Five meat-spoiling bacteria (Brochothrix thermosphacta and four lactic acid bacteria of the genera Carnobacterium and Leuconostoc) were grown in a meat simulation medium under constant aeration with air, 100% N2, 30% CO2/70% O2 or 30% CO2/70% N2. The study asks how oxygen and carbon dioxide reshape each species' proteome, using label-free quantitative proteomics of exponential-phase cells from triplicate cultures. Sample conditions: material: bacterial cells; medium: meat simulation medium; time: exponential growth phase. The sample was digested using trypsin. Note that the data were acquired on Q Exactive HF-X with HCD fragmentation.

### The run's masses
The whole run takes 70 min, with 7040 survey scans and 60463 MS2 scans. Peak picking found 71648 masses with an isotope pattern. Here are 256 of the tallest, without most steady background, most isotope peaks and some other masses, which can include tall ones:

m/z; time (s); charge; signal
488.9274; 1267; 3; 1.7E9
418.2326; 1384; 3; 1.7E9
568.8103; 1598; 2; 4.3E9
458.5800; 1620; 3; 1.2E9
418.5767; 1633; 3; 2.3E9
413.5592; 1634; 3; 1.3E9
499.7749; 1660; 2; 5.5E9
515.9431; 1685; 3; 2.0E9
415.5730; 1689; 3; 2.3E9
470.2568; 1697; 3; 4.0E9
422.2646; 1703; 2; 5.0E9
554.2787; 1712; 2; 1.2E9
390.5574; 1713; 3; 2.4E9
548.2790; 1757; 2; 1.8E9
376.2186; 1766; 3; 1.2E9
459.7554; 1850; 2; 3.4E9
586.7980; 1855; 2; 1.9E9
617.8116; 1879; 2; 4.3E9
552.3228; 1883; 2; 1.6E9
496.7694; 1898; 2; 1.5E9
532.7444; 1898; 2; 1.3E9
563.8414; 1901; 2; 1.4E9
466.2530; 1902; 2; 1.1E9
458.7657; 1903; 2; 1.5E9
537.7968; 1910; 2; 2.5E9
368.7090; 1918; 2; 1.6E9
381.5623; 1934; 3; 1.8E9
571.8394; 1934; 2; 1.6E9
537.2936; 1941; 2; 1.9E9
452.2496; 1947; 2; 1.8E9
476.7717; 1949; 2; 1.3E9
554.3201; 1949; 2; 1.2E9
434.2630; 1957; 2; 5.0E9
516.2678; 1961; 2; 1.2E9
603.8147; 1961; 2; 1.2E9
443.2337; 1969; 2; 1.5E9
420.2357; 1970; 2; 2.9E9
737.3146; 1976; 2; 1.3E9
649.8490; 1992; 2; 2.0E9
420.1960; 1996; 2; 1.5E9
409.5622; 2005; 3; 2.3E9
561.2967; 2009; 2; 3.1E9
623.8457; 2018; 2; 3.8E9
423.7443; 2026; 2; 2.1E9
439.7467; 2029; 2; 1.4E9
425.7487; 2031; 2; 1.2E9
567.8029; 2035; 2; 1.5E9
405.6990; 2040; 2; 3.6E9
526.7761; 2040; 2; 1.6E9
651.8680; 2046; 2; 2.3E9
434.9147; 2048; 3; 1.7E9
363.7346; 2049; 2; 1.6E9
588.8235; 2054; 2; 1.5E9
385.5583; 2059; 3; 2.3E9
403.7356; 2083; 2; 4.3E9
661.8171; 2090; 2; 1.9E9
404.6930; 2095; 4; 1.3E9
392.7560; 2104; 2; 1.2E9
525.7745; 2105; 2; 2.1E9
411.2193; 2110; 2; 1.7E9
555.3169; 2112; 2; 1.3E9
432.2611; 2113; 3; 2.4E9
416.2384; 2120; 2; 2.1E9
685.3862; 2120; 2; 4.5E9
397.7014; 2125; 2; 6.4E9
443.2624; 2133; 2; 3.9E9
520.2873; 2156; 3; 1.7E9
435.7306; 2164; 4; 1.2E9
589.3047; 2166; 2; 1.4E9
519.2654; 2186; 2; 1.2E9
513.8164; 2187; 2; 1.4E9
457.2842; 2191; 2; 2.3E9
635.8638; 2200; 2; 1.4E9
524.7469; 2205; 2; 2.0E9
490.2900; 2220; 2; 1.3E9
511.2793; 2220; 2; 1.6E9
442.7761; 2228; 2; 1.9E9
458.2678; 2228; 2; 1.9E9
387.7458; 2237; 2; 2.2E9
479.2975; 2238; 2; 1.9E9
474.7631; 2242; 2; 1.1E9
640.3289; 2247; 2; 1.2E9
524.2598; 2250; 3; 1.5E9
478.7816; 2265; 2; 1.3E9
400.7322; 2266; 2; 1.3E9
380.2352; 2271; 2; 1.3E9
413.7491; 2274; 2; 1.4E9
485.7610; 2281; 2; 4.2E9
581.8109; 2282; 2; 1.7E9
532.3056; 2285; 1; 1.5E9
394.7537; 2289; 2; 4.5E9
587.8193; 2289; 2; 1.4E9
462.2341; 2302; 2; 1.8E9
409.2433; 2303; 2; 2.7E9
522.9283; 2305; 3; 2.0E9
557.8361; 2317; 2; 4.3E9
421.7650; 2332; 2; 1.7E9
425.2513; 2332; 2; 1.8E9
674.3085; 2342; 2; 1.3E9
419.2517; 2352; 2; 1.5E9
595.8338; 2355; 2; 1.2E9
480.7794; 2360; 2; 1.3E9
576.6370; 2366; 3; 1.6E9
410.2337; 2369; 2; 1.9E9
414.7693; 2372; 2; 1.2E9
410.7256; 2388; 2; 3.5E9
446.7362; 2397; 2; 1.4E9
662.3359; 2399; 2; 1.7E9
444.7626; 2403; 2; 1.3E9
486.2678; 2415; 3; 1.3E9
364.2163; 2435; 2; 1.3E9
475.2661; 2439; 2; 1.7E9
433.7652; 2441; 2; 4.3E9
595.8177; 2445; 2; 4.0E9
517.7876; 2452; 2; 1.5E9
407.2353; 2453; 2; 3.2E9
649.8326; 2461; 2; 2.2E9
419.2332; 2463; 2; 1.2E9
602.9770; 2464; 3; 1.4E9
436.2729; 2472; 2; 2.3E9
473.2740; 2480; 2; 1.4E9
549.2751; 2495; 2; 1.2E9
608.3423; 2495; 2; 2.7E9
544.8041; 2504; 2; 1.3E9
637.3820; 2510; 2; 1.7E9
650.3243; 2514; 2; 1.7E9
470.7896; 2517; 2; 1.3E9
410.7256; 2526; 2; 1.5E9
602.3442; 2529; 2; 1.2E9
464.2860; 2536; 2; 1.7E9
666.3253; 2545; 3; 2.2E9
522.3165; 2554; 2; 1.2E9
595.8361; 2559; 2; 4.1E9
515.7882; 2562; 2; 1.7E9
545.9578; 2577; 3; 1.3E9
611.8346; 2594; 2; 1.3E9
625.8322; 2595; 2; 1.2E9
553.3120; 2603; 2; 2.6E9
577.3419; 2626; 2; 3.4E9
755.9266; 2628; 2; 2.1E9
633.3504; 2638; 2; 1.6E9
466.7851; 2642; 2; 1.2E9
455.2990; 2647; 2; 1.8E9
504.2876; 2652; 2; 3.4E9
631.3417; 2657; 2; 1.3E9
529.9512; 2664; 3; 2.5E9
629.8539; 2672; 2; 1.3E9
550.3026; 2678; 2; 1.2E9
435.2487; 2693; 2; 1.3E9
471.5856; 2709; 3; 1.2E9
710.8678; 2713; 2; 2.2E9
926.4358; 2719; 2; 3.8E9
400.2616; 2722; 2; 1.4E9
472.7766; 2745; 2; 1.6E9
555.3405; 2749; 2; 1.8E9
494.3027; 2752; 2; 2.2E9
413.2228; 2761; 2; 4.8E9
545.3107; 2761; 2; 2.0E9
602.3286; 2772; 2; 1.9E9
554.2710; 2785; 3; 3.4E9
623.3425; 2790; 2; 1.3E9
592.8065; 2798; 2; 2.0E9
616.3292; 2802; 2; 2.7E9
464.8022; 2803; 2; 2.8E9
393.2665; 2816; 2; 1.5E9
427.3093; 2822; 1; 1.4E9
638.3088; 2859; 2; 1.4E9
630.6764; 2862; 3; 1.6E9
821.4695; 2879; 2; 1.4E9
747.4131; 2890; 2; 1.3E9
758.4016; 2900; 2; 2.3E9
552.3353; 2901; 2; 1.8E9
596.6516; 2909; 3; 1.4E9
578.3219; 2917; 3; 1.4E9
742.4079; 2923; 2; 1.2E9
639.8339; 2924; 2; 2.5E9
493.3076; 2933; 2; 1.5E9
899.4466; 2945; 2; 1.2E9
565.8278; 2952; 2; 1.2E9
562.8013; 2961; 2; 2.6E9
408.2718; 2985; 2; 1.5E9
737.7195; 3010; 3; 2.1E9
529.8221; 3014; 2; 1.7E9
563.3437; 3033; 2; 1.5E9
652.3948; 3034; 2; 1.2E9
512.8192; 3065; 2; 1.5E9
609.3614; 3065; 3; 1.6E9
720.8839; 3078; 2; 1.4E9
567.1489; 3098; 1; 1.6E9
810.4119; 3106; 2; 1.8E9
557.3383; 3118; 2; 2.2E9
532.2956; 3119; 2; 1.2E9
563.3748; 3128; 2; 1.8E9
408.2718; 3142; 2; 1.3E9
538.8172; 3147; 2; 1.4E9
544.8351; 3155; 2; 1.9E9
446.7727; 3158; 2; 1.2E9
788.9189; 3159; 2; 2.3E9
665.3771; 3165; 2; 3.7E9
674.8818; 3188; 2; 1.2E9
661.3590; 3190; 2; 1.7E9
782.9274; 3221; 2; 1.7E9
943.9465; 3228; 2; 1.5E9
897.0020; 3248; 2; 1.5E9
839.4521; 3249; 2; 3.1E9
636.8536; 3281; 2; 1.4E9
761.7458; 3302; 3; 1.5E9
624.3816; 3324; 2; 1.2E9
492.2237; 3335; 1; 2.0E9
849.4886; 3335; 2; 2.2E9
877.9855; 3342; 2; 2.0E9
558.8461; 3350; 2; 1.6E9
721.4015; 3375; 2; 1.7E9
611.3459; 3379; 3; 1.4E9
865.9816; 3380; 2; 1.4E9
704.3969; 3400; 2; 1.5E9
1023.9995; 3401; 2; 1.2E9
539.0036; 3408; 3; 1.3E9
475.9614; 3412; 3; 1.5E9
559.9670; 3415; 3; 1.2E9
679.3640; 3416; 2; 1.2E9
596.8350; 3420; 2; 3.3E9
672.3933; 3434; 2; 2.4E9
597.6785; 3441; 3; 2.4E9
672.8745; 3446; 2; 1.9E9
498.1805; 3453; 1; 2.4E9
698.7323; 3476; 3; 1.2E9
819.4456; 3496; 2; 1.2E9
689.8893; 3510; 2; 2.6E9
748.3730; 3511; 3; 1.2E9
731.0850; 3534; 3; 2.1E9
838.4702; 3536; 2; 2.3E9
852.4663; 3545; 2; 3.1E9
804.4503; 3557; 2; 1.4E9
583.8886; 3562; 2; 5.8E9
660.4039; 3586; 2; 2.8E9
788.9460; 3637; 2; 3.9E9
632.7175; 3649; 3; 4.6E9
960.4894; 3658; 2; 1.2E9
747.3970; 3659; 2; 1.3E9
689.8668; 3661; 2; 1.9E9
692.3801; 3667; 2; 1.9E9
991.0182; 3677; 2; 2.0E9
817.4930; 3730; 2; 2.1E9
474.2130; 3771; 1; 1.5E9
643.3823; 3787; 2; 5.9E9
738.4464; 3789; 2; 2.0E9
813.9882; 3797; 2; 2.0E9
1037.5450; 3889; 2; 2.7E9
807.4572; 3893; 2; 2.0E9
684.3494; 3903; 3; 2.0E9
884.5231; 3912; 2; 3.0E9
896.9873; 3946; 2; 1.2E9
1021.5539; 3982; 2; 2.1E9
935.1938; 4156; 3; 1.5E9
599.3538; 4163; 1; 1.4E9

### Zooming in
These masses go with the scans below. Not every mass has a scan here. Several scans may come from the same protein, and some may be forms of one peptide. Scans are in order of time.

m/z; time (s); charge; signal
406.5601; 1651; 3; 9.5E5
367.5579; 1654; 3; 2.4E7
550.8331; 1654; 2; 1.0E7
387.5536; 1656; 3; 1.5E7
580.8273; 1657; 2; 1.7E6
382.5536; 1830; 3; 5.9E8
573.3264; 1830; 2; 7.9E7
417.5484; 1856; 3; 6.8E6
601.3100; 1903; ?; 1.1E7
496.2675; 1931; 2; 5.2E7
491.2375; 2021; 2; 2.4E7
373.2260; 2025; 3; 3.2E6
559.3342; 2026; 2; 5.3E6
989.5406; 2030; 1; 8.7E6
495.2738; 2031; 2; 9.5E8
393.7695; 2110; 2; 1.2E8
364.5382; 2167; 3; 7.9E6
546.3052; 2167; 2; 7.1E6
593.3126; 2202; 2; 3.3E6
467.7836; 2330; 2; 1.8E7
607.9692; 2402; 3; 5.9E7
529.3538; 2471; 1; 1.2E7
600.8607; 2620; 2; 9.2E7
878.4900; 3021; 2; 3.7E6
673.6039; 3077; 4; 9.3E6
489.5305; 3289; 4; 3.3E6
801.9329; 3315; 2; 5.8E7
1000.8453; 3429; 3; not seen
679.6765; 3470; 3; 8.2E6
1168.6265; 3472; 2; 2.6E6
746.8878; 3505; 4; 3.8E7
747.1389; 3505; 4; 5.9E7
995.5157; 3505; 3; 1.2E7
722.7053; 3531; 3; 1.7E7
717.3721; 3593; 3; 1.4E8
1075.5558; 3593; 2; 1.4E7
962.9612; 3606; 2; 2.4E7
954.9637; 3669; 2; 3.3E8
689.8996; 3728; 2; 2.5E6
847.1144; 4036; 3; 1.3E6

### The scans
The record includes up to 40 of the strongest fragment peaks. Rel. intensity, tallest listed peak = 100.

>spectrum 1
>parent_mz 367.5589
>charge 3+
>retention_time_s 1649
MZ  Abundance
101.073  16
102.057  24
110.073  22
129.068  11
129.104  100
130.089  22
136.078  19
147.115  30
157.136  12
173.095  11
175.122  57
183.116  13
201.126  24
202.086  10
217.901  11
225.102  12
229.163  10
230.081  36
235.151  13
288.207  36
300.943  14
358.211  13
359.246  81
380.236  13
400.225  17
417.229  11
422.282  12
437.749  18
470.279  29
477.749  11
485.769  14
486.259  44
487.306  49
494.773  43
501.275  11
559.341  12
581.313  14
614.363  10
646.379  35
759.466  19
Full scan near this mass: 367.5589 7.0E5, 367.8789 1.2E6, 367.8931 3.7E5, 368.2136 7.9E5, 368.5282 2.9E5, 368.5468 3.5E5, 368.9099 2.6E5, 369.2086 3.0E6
Leading candidate: IKATAEQAIR, highly likely, 90%
Fragment assignments: {"y1": 175.12, "y2": 288.21, "y3": 359.25, "y4": 487.31, "b6": 614.36, "y4-17": 470.28, "immonium Q": 101.07, "immonium E": 102.06}

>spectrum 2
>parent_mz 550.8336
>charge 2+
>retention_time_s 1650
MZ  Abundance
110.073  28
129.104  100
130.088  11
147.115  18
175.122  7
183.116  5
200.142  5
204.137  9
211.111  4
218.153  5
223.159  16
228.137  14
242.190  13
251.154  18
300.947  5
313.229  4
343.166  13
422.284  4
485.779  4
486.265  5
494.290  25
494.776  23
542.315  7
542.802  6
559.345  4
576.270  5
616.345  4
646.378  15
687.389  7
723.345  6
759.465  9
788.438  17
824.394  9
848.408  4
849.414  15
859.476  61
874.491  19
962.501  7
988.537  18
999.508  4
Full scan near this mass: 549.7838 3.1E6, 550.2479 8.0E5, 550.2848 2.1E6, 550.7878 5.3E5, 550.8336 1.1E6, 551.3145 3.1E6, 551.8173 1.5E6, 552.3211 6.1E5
Leading candidate: IKATAEQAIR, almost certain, 99%
Fragment assignments: {"y1": 175.12, "y5": 616.35, "y6": 687.39, "y7": 788.44, "y8": 859.48, "y9(2+)": 494.29, "b2": 242.19, "b3": 313.23, "y9-17(2+)": 485.78, "precursor-17(2+)": 542.32}

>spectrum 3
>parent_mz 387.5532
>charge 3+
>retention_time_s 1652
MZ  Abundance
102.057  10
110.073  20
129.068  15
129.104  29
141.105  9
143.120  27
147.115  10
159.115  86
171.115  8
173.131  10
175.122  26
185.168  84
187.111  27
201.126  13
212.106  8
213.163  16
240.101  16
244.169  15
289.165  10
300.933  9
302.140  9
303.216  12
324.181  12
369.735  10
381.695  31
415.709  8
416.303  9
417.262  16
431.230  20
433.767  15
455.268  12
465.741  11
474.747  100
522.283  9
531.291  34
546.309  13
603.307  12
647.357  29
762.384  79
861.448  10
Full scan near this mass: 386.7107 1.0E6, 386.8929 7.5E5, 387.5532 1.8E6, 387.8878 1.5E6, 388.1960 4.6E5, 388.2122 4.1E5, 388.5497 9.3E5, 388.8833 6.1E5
Leading candidate: VLSVDTEKNR, almost certain, 99%
Fragment assignments: {"y1": 175.12, "y2": 289.17, "y3": 417.26, "y4": 546.31, "y5": 647.36, "y5(2+)": 324.18, "y6": 762.38, "y6(2+)": 381.70, "y7": 861.45, "y7(2+)": 431.23, "y8(2+)": 474.75, "y9(2+)": 531.29, "b2": 213.16, "y8-18(2+)": 465.74, "y9-18(2+)": 522.28, "a2": 185.17, "int SV-28": 159.12, "int LS-28": 173.13, "int SV": 187.11, "int LS": 201.13, "int SVD": 302.14, "immonium E": 102.06}

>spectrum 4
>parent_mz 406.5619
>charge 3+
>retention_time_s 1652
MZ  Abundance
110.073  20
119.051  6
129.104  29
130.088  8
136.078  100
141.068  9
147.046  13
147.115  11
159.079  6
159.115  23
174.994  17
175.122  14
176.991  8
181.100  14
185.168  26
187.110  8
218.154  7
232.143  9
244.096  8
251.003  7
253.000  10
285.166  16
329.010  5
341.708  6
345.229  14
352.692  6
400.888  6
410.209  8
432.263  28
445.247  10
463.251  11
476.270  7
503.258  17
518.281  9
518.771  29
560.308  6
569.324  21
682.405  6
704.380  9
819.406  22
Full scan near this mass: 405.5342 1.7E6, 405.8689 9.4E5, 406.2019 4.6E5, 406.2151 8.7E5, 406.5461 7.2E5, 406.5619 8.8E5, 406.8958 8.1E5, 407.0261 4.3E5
Leading candidate: VLSVDTEK[Carbamidomethyl]NR, less likely, 30%; alternatively VLSVDTE[Carbamidomethyl]KNR, less likely, 5%
Too few site-determining ions to place the modification firmly.
Fragment assignments for the leading candidate: {"y1": 175.12, "y5": 704.38, "y5(2+)": 352.69, "y6": 819.41, "y6(2+)": 410.21, "y8(2+)": 503.26, "a2": 185.17, "precursor-17(3+)": 400.89}

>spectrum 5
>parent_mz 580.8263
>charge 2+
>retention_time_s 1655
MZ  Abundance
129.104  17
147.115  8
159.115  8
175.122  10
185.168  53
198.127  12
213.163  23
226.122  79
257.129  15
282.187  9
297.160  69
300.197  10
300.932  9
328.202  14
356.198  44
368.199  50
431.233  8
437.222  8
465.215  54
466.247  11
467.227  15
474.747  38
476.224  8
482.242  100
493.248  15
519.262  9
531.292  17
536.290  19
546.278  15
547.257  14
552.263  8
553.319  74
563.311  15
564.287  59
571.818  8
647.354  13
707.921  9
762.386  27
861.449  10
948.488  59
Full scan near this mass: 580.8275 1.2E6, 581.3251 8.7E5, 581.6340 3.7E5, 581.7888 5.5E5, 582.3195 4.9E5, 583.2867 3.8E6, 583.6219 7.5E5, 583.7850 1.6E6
Same neutral mass as scan 3, at another charge and at about the same time. Shared peaks include scan 3's b2, y1, y5, y6, y7, y7(2+), y8(2+) and y9(2+).
Leading candidate: VLSVDTEKNR, almost certain, 99%
Fragment assignments: {"y1": 175.12, "y5": 647.35, "y6": 762.39, "y7": 861.45, "y7(2+)": 431.23, "y8": 948.49, "y8(2+)": 474.75, "y9(2+)": 531.29, "b2": 213.16, "b3": 300.20, "b3-18": 282.19, "a2": 185.17, "precursor-18(2+)": 571.82}

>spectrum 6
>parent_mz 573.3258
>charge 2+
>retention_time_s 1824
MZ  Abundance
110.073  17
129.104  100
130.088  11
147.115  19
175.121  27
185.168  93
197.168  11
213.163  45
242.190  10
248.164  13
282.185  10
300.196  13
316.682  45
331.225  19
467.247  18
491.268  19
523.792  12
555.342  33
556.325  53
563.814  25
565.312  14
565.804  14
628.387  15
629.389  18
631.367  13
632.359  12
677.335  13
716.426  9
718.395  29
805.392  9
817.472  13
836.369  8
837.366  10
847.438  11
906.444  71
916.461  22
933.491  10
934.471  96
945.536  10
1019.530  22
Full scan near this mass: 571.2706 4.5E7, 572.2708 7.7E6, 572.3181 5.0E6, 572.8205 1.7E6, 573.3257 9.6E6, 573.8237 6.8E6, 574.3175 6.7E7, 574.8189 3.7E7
Leading candidate: VLSVDTAERR, almost certain, 99%
Fragment assignments: {"y1": 175.12, "y2": 331.23, "y5": 632.36, "y5(2+)": 316.68, "y8": 933.49, "y8(2+)": 467.25, "y9(2+)": 523.79, "b2": 213.16, "b3": 300.20, "y8-17": 916.46, "b3-18": 282.19, "a2": 185.17}
Looks chimeric with: KITQADGWTK, 2+, precursor 574.32. Ions: y1 147.12, b2 242.19, y2 248.16, y4 491.27, y6 677.34, y7 805.39, y8 906.44, y9 1019.53

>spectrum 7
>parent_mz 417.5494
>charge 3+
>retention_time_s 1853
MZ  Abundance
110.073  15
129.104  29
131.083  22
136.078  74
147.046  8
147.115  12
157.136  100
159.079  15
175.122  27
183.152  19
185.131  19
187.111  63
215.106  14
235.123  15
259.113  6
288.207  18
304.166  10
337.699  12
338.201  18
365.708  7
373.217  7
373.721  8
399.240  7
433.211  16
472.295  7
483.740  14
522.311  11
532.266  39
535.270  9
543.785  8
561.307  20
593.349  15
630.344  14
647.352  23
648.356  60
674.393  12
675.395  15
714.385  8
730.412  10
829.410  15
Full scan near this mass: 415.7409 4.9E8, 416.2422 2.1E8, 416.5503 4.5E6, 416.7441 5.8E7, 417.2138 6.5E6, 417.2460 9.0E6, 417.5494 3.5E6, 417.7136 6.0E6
Leading candidate: YNNQHASFIR picked at isotope +1, almost certain, 99%
Fragment assignments: {"y1": 175.12, "y2": 288.21, "y4": 522.31, "y5": 593.35, "y6": 730.41, "y6(2+)": 365.71, "y9(2+)": 543.79, "y9-17(2+)": 535.27, "immonium H": 110.07, "immonium Y": 136.08}

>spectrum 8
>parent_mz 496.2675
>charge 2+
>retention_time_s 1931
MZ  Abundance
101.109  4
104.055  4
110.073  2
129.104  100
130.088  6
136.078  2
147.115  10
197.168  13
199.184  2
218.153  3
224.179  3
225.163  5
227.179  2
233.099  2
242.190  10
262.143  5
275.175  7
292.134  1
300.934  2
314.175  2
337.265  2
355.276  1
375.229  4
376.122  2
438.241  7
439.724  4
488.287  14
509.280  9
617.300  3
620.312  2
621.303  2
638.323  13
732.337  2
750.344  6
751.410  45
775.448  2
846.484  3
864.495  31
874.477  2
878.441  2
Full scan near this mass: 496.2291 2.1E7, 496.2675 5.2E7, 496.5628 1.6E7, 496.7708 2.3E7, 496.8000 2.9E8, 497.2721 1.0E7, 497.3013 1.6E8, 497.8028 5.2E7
Leading candidate: LKEMDLKD, highly likely, 90%
Fragment assignments: {"y2": 262.14, "y3": 375.23, "y5": 621.30, "y6": 750.34, "y7": 878.44, "y7(2+)": 439.72, "b2": 242.19, "b5": 617.30, "y6-18": 732.34, "b2-18": 224.18, "b2-17": 225.16, "immonium K": 101.11, "immonium M": 104.06}

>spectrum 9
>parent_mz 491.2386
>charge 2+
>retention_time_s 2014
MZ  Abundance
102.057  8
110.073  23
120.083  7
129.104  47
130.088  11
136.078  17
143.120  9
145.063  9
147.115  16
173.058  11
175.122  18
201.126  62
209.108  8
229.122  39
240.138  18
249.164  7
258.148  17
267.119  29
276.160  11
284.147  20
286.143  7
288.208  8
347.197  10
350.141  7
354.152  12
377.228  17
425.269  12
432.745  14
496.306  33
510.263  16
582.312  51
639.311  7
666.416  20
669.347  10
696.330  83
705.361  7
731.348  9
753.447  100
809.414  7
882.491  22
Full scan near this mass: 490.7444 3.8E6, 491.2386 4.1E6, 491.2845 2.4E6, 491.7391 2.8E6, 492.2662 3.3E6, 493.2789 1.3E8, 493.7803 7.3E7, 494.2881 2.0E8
Leading candidate: DGLGEYAEK, almost certain, 99%
Fragment assignments: {"y1": 147.12, "y2": 276.16, "y3": 347.20, "y4": 510.26, "y5": 639.31, "y6": 696.33, "y7": 809.41, "b2": 173.06, "b3": 286.14, "y1-18": 129.10, "y1-17": 130.09, "a2": 145.06, "a3": 258.15, "int GEY": 350.14, "immonium E": 102.06, "immonium Y": 136.08}

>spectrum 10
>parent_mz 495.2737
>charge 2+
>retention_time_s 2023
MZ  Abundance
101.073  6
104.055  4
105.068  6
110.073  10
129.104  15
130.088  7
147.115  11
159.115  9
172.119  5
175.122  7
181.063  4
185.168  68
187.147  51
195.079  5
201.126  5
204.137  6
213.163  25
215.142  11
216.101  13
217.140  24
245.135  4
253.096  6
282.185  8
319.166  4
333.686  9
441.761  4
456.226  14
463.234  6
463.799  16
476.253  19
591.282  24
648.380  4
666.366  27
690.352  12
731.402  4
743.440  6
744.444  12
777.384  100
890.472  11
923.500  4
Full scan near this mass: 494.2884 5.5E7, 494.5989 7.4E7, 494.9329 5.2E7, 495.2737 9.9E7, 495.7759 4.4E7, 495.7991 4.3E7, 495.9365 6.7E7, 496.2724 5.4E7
Compared with scan 6, the neutral mass is about 156.10 Da lighter. The peaks in common include that scan's b2 and y1. Shifted by that mass: that scan's y5 to 476.25 (y4 here), y8 to 777.38 (y7 here).
Leading candidate: VLSVDTAER, almost certain, 99%
Fragment assignments: {"y1": 175.12, "y4": 476.25, "y5": 591.28, "y6": 690.35, "y7": 777.38, "y8": 890.47, "b2": 213.16, "b3-18": 282.19, "a2": 185.17, "int LS": 201.13}

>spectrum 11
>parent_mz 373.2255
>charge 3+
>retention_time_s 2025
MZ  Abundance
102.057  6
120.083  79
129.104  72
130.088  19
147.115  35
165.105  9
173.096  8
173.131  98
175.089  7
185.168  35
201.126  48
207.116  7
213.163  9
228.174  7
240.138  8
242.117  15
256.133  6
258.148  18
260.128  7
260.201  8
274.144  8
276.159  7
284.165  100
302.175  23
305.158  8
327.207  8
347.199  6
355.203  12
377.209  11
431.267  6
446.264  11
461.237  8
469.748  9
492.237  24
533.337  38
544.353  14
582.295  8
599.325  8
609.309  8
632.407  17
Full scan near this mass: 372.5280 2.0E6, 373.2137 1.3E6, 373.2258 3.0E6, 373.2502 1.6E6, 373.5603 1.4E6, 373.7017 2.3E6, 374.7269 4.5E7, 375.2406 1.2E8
Leading candidate: VKVLSVDTEK, highly likely, 90%
Fragment assignments: {"y1": 147.12, "y2": 276.16, "y3": 377.21, "y4": 492.24, "b2": 228.17, "y1-18": 129.10, "y1-17": 130.09, "y2-18": 258.15, "immonium E": 102.06}

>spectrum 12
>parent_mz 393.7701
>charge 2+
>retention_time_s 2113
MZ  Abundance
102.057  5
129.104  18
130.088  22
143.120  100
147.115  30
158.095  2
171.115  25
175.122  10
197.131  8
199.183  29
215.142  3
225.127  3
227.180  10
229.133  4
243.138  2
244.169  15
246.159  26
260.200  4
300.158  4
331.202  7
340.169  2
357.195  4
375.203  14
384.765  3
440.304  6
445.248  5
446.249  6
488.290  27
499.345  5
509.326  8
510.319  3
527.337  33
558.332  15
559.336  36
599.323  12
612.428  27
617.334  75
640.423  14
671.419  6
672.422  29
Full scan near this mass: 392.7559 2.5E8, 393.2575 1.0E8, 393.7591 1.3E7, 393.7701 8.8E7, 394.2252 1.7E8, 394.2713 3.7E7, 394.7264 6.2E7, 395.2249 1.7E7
Leading candidate: RIGLSIK, about even, 60%; alternatively RVLASLK, less likely, 30%
Different peptides fit this precursor.
Fragment assignments for the leading candidate: {"y1": 147.12, "y2": 260.20, "b4": 440.30, "b5": 527.34, "b6": 640.42, "y1-18": 129.10, "y1-17": 130.09, "b5-18": 509.33, "a5": 499.35, "a6": 612.43, "precursor-18(2+)": 384.77}

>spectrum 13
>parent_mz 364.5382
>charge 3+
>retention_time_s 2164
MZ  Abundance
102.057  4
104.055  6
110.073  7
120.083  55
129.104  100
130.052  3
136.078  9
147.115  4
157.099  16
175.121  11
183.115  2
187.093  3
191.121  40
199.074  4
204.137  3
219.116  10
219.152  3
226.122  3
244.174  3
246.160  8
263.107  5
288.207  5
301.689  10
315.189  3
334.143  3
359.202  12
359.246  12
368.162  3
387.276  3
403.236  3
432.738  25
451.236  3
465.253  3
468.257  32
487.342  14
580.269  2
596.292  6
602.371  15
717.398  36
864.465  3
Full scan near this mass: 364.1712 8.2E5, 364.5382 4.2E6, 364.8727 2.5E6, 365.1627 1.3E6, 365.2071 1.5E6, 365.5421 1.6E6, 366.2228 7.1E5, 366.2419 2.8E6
Leading candidate: GVAFDDKIAR, almost certain, 99%
Fragment assignments: {"y1": 175.12, "y2": 246.16, "y3": 359.25, "y4": 487.34, "y4(2+)": 244.17, "y5": 602.37, "y5(2+)": 301.69, "y6": 717.40, "y6(2+)": 359.20, "y7": 864.47, "y7(2+)": 432.74, "y8(2+)": 468.26, "b2": 157.10, "a2": 129.10, "int AF-28": 191.12, "int AF": 219.12, "int FD": 263.11, "int AFD": 334.14, "immonium F": 120.08}

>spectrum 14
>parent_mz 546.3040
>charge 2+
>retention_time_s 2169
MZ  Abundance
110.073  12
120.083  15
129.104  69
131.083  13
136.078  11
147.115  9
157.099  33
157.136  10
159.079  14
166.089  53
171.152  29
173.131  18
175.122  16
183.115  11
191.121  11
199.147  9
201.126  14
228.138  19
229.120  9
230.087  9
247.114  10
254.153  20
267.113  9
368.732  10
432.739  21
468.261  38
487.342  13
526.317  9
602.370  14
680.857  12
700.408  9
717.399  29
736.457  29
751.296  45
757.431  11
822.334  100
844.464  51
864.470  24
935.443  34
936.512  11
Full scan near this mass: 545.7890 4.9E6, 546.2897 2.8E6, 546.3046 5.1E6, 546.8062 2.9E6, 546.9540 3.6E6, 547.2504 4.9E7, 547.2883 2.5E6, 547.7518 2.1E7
Same neutral mass as scan 13, at another charge and at about the same time. Recurring here: that scan's b2, y1, y4, y5, y6, y7, y7(2+) and y8(2+).
Leading candidate: GVAFDDKIAR, almost certain, 99%
Fragment assignments: {"y1": 175.12, "y4": 487.34, "y5": 602.37, "y6": 717.40, "y7": 864.47, "y7(2+)": 432.74, "y8(2+)": 468.26, "b2": 157.10, "b3": 228.14, "a2": 129.10, "immonium F": 120.08}

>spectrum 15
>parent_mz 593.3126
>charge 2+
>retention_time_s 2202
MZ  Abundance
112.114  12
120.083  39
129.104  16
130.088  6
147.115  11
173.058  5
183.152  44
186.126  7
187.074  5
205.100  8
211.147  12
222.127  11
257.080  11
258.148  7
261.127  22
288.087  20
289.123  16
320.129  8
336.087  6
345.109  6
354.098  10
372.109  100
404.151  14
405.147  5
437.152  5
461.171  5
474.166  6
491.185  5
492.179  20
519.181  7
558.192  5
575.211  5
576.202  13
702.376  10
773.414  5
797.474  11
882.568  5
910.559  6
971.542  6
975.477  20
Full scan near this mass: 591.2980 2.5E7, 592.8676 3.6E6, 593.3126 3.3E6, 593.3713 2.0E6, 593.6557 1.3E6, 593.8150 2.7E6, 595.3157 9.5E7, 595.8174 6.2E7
Leading candidate: [Delta:H(2)C(2)]-ALSDAPVTEEK, less likely, 35%
Fragment assignments: {"y1": 147.12, "y6": 702.38, "y7": 773.41, "y9": 975.48, "b2": 211.15, "y1-18": 129.10, "y1-17": 130.09, "y2-18": 258.15, "a2": 183.15}

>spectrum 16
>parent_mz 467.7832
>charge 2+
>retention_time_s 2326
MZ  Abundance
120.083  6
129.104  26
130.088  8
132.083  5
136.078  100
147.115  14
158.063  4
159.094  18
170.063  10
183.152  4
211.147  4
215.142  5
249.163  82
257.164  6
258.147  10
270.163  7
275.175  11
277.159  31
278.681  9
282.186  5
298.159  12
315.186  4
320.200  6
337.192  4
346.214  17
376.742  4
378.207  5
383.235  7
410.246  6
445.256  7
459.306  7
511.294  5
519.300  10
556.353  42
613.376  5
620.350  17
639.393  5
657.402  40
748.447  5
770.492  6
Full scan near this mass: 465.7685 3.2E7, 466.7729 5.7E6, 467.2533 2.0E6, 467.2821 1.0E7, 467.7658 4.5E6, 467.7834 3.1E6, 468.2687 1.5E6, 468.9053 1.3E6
Leading candidate: no confident match

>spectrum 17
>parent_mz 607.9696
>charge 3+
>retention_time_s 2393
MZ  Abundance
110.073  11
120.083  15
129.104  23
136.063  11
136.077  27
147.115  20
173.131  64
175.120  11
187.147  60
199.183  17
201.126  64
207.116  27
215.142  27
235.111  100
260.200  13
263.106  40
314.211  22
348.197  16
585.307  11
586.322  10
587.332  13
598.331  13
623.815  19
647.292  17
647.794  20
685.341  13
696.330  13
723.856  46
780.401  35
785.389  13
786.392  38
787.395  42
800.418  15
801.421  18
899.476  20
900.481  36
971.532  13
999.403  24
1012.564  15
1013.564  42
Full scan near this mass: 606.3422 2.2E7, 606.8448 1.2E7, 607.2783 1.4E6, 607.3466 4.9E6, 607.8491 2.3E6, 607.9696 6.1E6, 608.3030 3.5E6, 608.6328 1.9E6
Leading candidate: DFIAEHKDGLGEYAEK, highly likely, 90%
Fragment assignments: {"y1": 147.12, "y6": 696.33, "y11(2+)": 623.82, "y13(2+)": 723.86, "y14(2+)": 780.40, "b2": 263.11, "y1-18": 129.10, "a2": 235.11, "a3": 348.20, "immonium H": 110.07, "immonium F": 120.08, "immonium Y": 136.08}

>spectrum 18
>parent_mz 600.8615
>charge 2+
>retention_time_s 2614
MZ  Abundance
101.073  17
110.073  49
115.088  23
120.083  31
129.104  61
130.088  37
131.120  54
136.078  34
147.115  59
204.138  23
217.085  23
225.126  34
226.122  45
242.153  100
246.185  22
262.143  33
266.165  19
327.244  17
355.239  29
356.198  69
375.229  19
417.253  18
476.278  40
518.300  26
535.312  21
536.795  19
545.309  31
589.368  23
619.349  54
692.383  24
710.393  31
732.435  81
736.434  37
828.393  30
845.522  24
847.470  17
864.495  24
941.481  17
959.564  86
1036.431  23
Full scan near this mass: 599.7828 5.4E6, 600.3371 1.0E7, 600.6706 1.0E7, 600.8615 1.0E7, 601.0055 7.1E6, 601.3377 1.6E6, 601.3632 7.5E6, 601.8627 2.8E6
Leading candidate: IQNILTTNVGK, almost certain, 99%
Fragment assignments: {"y1": 147.12, "y2": 204.14, "y4": 417.25, "y5": 518.30, "y6": 619.35, "y7": 732.44, "y8": 845.52, "y9": 959.56, "b2": 242.15, "b3": 356.20, "y1-18": 129.10, "y1-17": 130.09, "y10-18(2+)": 535.31, "b2-17": 225.13, "immonium Q": 101.07}
Looks chimeric with: HKLTETPQQFITLDK, 3+, precursor 600.34. Ions: y2 262.14, b2 266.17, y3 375.23, y4 476.28, y5 589.37, b6 710.39, y6 736.43, y7 864.50

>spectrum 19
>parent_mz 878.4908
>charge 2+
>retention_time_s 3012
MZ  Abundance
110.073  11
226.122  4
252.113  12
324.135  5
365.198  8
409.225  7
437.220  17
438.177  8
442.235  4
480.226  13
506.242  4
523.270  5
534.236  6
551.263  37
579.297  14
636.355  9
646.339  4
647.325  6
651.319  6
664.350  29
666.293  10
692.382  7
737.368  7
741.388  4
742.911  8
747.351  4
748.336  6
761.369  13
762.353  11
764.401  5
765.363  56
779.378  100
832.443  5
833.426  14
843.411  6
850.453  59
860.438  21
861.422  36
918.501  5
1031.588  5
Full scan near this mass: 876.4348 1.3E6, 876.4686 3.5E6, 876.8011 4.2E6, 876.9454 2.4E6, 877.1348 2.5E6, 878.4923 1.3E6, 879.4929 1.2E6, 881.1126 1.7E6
Leading candidate: IGTPQEVLSEGQAVTVK, about even, 60%
Fragment assignments: {"y9": 918.50, "y10": 1031.59, "y14(2+)": 742.91}

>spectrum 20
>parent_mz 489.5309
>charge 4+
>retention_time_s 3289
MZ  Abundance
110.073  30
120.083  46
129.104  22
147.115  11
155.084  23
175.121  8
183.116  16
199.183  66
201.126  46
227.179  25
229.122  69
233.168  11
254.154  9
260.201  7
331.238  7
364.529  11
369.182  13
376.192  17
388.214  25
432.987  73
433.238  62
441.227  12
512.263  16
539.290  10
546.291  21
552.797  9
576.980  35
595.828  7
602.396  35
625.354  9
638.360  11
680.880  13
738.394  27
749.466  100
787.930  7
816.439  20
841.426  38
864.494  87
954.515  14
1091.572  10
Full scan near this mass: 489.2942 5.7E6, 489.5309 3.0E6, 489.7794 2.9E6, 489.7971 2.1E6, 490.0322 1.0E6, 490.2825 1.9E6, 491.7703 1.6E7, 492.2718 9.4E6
Leading candidate: ILPGVDGLVHISEIAHER, almost certain, 99%
Fragment assignments: {"y1": 175.12, "y3": 441.23, "y4": 512.26, "y5": 625.35, "y7": 841.43, "y8": 954.52, "y9": 1091.57, "y9(2+)": 546.29, "y9(3+)": 364.53, "y10(2+)": 595.83, "y12(2+)": 680.88, "y13(2+)": 738.39, "y14(2+)": 787.93, "y15(2+)": 816.44, "y16(3+)": 576.98, "y16(4+)": 432.99, "b2": 227.18, "a2": 199.18, "int PGV": 254.15, "int PGVD": 369.18, "int PGVDGL": 539.29, "immonium H": 110.07, "y16(4+)+i": 433.24}

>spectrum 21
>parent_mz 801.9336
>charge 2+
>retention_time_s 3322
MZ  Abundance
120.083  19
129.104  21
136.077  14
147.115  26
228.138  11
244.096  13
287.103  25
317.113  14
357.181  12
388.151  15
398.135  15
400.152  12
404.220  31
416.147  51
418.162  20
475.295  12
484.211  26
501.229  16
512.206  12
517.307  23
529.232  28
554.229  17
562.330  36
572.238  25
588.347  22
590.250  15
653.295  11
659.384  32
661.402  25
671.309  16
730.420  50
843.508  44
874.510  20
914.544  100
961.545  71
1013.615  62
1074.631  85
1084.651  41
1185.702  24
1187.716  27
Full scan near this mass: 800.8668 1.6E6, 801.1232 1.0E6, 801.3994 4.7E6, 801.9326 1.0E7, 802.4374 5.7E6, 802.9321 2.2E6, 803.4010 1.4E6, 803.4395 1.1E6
Leading candidate: GGSDTTAVALAAALGAEK, almost certain, 99%
Fragment assignments: {"y1": 147.12, "y4": 404.22, "y5": 517.31, "y6": 588.35, "y7": 659.38, "y8": 730.42, "y9": 843.51, "y10": 914.54, "y11": 1013.62, "y12": 1084.65, "y13": 1185.70, "b4": 317.11, "b5": 418.16, "b7": 590.25, "y1-18": 129.10, "b5-18": 400.15, "b7-18": 572.24, "b8-18": 671.31}

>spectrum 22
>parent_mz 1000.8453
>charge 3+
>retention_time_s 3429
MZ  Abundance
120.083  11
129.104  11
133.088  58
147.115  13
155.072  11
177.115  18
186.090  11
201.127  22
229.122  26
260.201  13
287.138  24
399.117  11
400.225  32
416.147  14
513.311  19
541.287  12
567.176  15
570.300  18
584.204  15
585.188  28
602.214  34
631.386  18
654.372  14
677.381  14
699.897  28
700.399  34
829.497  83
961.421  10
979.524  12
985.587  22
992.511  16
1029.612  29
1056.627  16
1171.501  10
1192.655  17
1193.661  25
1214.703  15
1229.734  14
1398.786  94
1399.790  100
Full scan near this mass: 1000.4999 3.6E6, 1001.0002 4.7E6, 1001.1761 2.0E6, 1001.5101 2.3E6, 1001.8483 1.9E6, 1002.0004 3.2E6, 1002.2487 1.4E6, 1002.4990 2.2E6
Leading candidate: EVVESYKM[Oxidation]PEEETGFSLGDLLGADKLK, about even, 60%
Fragment assignments: {"y1": 147.12, "y2": 260.20, "y6": 631.39, "y10": 1029.61, "y12": 1229.73, "b2": 229.12, "y1-18": 129.10, "a2": 201.13, "immonium F": 120.08}

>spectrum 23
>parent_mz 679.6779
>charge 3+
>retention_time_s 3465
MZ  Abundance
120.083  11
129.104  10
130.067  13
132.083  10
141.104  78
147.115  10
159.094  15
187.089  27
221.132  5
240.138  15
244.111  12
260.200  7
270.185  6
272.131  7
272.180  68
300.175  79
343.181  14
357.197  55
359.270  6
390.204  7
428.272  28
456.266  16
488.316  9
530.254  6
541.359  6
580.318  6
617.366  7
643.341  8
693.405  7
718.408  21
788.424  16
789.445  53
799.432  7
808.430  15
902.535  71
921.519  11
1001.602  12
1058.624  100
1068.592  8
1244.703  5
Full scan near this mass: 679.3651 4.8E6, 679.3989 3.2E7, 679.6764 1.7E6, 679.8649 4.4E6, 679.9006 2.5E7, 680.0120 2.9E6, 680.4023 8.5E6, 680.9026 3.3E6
Leading candidate: none found

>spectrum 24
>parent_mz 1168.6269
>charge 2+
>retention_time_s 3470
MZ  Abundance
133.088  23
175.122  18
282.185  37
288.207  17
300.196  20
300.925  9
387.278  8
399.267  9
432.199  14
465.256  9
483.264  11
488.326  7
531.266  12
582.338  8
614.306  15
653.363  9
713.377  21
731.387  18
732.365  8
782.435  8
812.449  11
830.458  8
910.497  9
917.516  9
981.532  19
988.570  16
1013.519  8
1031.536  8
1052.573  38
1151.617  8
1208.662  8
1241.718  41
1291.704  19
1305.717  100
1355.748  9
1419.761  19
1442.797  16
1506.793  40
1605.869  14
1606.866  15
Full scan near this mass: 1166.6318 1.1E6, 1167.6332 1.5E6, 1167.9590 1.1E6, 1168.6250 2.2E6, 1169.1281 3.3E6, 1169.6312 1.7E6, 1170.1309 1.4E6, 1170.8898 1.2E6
Leading candidate: VSIVGSGMVSNPGVAAQM[Oxidation]FTVLR, almost certain, 99%
Fragment assignments: {"y1": 175.12, "y2": 288.21, "y3": 387.28, "y4": 488.33, "y6": 782.44, "y7": 910.50, "y8": 981.53, "y9": 1052.57, "y11": 1208.66, "y12": 1305.72, "y12(2+)": 653.36, "y13": 1419.76, "y14": 1506.79, "y15": 1605.87, "b3": 300.20, "b4": 399.27, "b8": 731.39, "b9": 830.46, "b11": 1031.54, "y9-64": 988.57, "y12-64": 1241.72, "y14-64": 1442.80, "b3-18": 282.19, "b7-18": 582.34, "b8-18": 713.38, "b9-18": 812.45, "b11-18": 1013.52, "int MVSN": 432.20, "y15+i": 1606.87}

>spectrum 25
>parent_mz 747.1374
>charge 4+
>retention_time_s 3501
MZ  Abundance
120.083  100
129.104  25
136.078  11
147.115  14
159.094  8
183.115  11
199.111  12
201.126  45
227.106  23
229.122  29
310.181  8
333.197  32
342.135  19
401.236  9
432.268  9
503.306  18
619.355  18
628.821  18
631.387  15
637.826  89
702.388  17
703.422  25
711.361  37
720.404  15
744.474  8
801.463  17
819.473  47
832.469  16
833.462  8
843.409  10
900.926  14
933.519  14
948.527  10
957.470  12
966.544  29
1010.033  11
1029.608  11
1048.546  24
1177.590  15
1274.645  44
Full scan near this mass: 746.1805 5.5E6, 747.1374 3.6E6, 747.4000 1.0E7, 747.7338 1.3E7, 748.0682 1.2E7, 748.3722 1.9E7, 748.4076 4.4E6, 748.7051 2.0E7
Leading candidate: EVVESYKMPEEETGFSLGDLLGADKLK picked at isotope +1, highly likely, 90%
Fragment assignments: {"y1": 147.12, "y6": 631.39, "y7": 744.47, "y10": 1029.61, "y16(2+)": 832.47, "y19(2+)": 1010.03, "b2": 229.12, "y1-18": 129.10, "b3-18": 310.18, "a2": 201.13, "immonium F": 120.08, "immonium Y": 136.08}

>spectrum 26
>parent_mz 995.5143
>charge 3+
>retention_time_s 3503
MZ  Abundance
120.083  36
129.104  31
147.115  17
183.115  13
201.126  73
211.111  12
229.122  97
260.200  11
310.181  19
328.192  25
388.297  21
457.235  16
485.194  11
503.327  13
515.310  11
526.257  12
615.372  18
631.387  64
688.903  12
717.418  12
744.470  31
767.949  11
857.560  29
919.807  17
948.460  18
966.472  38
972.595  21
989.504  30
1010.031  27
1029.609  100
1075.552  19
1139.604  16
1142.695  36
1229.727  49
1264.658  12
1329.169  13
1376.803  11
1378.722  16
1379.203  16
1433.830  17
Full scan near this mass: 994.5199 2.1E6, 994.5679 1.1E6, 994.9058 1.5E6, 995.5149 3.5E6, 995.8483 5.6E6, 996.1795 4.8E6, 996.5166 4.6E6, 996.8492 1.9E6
Leading candidate: EVVESYKMPEEETGFSLGDLLGADKLK, almost certain, 99%
Fragment assignments: {"y1": 147.12, "y2": 260.20, "y3": 388.30, "y4": 503.33, "y6": 631.39, "y7": 744.47, "y8": 857.56, "y9": 972.60, "y10": 1029.61, "y10(2+)": 515.31, "y11": 1142.70, "y12": 1229.73, "y12(2+)": 615.37, "y13": 1376.80, "y13(2+)": 688.90, "y14": 1433.83, "y14(2+)": 717.42, "y19(2+)": 1010.03, "y20(2+)": 1075.55, "y21(2+)": 1139.60, "y23(2+)": 1264.66, "y24(2+)": 1329.17, "y25(2+)": 1378.72, "b2": 229.12, "b3": 328.19, "b4": 457.24, "b8": 966.47, "y1-18": 129.10, "b2-18": 211.11, "b3-18": 310.18, "b5-18": 526.26, "b8-18": 948.46, "a2": 201.13, "precursor-18(3+)": 989.50, "int PEEE": 485.19, "immonium F": 120.08}

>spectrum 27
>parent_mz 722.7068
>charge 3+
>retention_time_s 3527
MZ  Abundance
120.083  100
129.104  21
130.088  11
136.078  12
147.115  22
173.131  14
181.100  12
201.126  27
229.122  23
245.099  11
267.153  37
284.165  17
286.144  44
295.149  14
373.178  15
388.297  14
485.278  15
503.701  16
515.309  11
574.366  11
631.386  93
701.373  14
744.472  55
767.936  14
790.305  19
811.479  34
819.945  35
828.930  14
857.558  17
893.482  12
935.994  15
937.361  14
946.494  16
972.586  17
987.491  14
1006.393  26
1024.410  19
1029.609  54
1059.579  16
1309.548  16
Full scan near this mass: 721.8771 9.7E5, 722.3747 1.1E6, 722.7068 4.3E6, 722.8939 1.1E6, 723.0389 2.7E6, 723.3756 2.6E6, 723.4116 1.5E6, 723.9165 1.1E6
Against scan 26, the neutral mass is about 818.42 Da lighter. Recurring here: scan 26's y1, y3, y6, y7, y8, y9, y10 and y10(2+).
Leading candidate: M[Oxidation]PEEETGFSLGDLLGADKLK, almost certain, 99%
Fragment assignments: {"y1": 147.12, "y3": 388.30, "y5": 574.37, "y6": 631.39, "y7": 744.47, "y8": 857.56, "y9": 972.59, "y10": 1029.61, "y10(2+)": 515.31, "y15(2+)": 767.94, "b2": 245.10, "b7": 790.31, "b9": 1024.41, "b12": 1309.55, "y1-18": 129.10, "y1-17": 130.09, "b2-64": 181.10, "b9-18": 1006.39, "precursor-64(3+)": 701.37, "int SL-28": 173.13, "int SL": 201.13, "int DL": 229.12, "int LGD": 286.14, "int SLGD": 373.18, "immonium F": 120.08}

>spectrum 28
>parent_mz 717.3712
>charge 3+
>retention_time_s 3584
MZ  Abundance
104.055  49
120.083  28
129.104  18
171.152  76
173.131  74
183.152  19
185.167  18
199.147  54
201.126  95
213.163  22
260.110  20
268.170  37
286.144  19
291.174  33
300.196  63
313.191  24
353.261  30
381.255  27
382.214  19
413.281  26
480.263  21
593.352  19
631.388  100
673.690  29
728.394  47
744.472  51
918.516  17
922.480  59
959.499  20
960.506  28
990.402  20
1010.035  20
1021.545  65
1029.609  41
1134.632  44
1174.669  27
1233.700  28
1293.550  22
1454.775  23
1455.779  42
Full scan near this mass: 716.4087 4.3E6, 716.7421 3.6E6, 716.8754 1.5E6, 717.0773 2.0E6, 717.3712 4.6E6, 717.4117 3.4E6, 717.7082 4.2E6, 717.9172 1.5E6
Compared with scan 27, the neutral mass is about 16.01 Da lighter. Recurring here: scan 27's y6, y7 and y10. Moved by the same mass: scan 27's b12 to 1293.55.
Leading candidate: MPEEETGFSLGDLLGADKLK, highly likely, 90%
Fragment assignments: {"y6": 631.39, "y7": 744.47, "y10": 1029.61, "y19(2+)": 1010.04, "y19(3+)": 673.69, "b12": 1293.55, "y1-18": 129.10, "b9-18": 990.40, "int LGD": 286.14, "immonium M": 104.06, "immonium F": 120.08}
Looks chimeric with: TVVLVDDVLFTGR, 2+, precursor 717.42. Ions: b2 201.13, b3 300.20, b4 413.28, y4 480.26, y5 593.35, y8 922.48, y9 1021.55, y10 1134.63, y11 1233.70

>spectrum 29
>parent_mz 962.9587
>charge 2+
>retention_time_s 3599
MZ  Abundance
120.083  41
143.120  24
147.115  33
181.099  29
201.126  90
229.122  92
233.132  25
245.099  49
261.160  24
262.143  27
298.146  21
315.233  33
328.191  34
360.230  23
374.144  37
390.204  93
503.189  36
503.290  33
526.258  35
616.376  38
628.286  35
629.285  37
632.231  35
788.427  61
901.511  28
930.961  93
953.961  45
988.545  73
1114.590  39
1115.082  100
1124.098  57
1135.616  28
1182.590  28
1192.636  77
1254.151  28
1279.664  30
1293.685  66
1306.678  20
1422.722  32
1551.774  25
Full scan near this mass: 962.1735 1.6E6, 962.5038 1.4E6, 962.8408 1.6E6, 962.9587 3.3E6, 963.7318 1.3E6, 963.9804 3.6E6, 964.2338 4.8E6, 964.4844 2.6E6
Relative to scan 27, this peptide measures about 241.20 Da lighter. Shared peaks include that scan's b2 and y1. Shifted by that mass: scan 27's y8 to 616.38 (y6 here), y10 to 788.43 (y8 here).
Leading candidate: M[Oxidation]PEEETGFSLGDLLGADK, almost certain, 99%
Fragment assignments: {"y1": 147.12, "y2": 262.14, "y4": 390.20, "y5": 503.29, "y6": 616.38, "y8": 788.43, "y9": 901.51, "y10": 988.55, "y11": 1135.62, "y12": 1192.64, "y13": 1293.69, "y14": 1422.72, "y15": 1551.77, "b2": 245.10, "b3": 374.14, "b4": 503.19, "b5": 632.23, "b2-64": 181.10, "precursor-64(2+)": 930.96, "precursor-18(2+)": 953.96, "int SL": 201.13, "int DL": 229.12, "immonium F": 120.08}

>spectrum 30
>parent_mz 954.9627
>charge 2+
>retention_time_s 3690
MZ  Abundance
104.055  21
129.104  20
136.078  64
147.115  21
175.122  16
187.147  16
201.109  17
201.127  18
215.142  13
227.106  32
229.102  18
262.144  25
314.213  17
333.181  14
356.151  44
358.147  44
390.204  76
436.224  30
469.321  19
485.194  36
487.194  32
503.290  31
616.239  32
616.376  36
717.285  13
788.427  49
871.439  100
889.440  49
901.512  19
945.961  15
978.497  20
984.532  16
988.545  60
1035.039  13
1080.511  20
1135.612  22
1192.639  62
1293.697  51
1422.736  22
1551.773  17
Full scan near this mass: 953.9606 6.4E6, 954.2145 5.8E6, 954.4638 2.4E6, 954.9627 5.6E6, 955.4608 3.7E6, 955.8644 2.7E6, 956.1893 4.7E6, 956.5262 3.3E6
Against scan 29, the neutral mass is about 15.99 Da lighter. Recurring here: scan 29's y8, y9, y10, y11, y12, y13, y14 and y15. Moved by the same mass: that scan's b2 to 229.10, b3 to 358.15, b4 to 487.19, b5 to 616.24.
Leading candidate: MPEEETGFSLGDLLGADK, almost certain, 99%
Fragment assignments: {"y1": 147.12, "y2": 262.14, "y3": 333.18, "y4": 390.20, "y5": 503.29, "y6": 616.38, "y8": 788.43, "y9": 901.51, "y10": 988.55, "y11": 1135.61, "y12": 1192.64, "y13": 1293.70, "y14": 1422.74, "y15": 1551.77, "y17(2+)": 889.44, "b2": 229.10, "b3": 358.15, "b4": 487.19, "b5": 616.24, "b6": 717.29, "y1-18": 129.10, "a2": 201.11, "precursor-18(2+)": 945.96, "int SL": 201.13, "int PE": 227.11, "int PEE": 356.15, "int PEEE": 485.19, "immonium M": 104.06}

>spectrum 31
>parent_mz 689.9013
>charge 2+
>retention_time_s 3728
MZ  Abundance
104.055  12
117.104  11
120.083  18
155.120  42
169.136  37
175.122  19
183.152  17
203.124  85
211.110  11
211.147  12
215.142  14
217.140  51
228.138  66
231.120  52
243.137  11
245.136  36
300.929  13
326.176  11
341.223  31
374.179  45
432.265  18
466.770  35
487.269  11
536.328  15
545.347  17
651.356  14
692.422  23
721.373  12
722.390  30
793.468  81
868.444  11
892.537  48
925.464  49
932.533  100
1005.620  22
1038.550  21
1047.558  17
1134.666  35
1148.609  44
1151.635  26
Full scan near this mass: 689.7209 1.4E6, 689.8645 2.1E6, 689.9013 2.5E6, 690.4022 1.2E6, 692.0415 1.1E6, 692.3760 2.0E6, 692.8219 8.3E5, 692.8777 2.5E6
Leading candidate: LMELVTFIGVTR, almost certain, 99%
Fragment assignments: {"y1": 175.12, "y4": 432.27, "y5": 545.35, "y6": 692.42, "y7": 793.47, "y8": 892.54, "y9": 1005.62, "y10": 1134.67, "b2": 245.14, "b3": 374.18, "b4": 487.27, "a2": 217.14, "immonium M": 104.06, "immonium F": 120.08}
Looks chimeric with: VMTDPIADFLTR, 2+, precursor 689.86. Ions: b2 231.12, y4 536.33, y5 651.36, y6 722.39, y8 932.53, y9 1047.56, y10 1148.61

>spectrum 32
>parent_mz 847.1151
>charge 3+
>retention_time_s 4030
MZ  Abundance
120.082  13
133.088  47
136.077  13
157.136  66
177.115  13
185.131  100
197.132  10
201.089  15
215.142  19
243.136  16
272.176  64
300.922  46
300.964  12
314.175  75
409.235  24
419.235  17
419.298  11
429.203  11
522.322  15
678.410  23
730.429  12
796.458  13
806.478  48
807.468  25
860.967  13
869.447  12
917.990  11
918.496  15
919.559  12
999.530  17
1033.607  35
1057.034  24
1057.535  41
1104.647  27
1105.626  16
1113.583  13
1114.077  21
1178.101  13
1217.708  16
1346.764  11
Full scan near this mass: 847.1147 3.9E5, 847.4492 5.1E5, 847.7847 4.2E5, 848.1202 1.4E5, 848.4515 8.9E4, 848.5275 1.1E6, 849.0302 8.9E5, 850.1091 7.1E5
Leading candidate: LAEIDYDEMLELANLGAGVLHPR, almost certain, 99%
Fragment assignments: {"y2": 272.18, "y3": 409.24, "y4": 522.32, "y6": 678.41, "y8": 806.48, "y9": 919.56, "y10": 1033.61, "y11": 1104.65, "y12": 1217.71, "y13": 1346.76, "y14(2+)": 730.43, "y17(2+)": 917.99, "y18(2+)": 999.53, "y19(2+)": 1057.03, "y20(2+)": 1113.58, "y21(2+)": 1178.10, "b2": 185.13, "b3": 314.18, "a2": 157.14, "int AE": 201.09, "int EI-28": 215.14, "int EI": 243.14, "int AEID": 429.20, "immonium Y": 136.08, "y17(2+)+i": 918.50, "y19(2+)+i": 1057.54, "y20(2+)+i": 1114.08}

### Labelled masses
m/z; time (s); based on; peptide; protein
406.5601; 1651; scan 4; VLSVDTEK[Carbamidomethyl]NR (only a guess); rpfA, if the peptide is right
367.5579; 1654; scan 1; IKATAEQAIR; Aspartokinase (A0A1D2LTU5)
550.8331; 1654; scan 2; IKATAEQAIR; Aspartokinase (A0A1D2LTU5)
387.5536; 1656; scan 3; VLSVDTEKNR; rpfA
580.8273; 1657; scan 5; VLSVDTEKNR; rpfA
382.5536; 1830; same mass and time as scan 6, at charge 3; VLSVDTAERR; rpfA
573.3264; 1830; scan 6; VLSVDTAERR; rpfA
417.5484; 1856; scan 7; YNNQHASFIR picked at isotope +1; TetR/AcrR family transcriptional regulator (A0A1D2K1L3)
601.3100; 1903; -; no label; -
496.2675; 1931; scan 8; LKEMDLKD; rpfA
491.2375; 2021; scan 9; DGLGEYAEK; Isoleucyl-tRNA synthetase (A0A291KEF0)
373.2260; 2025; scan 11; VKVLSVDTEK; rpfA
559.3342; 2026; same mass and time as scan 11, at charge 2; VKVLSVDTEK; rpfA
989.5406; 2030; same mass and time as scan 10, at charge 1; VLSVDTAER; rpfA
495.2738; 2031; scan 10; VLSVDTAER; rpfA
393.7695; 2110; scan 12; RIGLSIK (uncertain); rpfA, if the peptide is right
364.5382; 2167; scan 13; GVAFDDKIAR; Aspartokinase (A0A1D2LTU5)
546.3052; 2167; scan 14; GVAFDDKIAR; Aspartokinase (A0A1D2LTU5)
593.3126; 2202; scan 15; [Delta:H(2)C(2)]-ALSDAPVTEEK (only a guess); rpfA, if the peptide is right
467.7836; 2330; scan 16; no label; -
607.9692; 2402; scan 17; DFIAEHKDGLGEYAEK; Isoleucyl-tRNA synthetase (A0A291KEF0)
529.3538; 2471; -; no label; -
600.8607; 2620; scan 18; IQNILTTNVGK; Aspartokinase (A0A1D2LTU5)
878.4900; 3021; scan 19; IGTPQEVLSEGQAVTVK (uncertain); rpfA, if the peptide is right
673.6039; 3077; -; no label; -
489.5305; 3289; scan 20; ILPGVDGLVHISEIAHER; rpfA
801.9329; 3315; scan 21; GGSDTTAVALAAALGAEK; Aspartokinase (A0A1D2LTU5)
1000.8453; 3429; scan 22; EVVESYKM[Oxidation]PEEETGFSLGDLLGADKLK (uncertain); rpfA, if the peptide is right
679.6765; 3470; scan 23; no label; -
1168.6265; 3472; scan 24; VSIVGSGMVSNPGVAAQM[Oxidation]FTVLR; Aspartokinase (A0A1D2LTU5)
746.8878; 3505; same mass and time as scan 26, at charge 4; EVVESYKMPEEETGFSLGDLLGADKLK; rpfA
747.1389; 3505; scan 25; EVVESYKMPEEETGFSLGDLLGADKLK picked at isotope +1; rpfA
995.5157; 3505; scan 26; EVVESYKMPEEETGFSLGDLLGADKLK; rpfA
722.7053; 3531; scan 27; M[Oxidation]PEEETGFSLGDLLGADKLK; rpfA
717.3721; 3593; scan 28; MPEEETGFSLGDLLGADKLK; rpfA
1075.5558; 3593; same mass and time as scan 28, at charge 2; MPEEETGFSLGDLLGADKLK; rpfA
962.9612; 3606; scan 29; M[Oxidation]PEEETGFSLGDLLGADK; rpfA
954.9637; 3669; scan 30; MPEEETGFSLGDLLGADK; rpfA
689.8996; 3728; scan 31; LMELVTFIGVTR; nadD
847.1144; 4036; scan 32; LAEIDYDEMLELANLGAGVLHPR; Aspartokinase (A0A1D2LTU5)

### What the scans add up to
- Scans 1, 2, 13, 14, 18, 21, 24 and 32: 6 peptides of Aspartokinase (CNY62_02760, A0A1D2LTU5). These scans cover residues 19-28, 113-123, 151-168, 192-214, 254-263 and 343-365 of its 403 residues.
- Scans 3, 5, 6, 8, 10, 11, 20, 25, 26, 27, 28, 29 and 30: 9 peptides of 30S ribosomal protein S1 (rpfA, A0A1D2LUN4). These scans cover residues 239-250, 292-309, 327-336 and 361-393 of its 393 residues. Scans 4, 12, 15, 19 and 22 may belong here too.
- Scans 9 and 17: 2 peptides of Isoleucyl-tRNA synthetase (BTBSAS_30070, A0A291KEF0). These scans cover residues 24-39 of its 62 residues.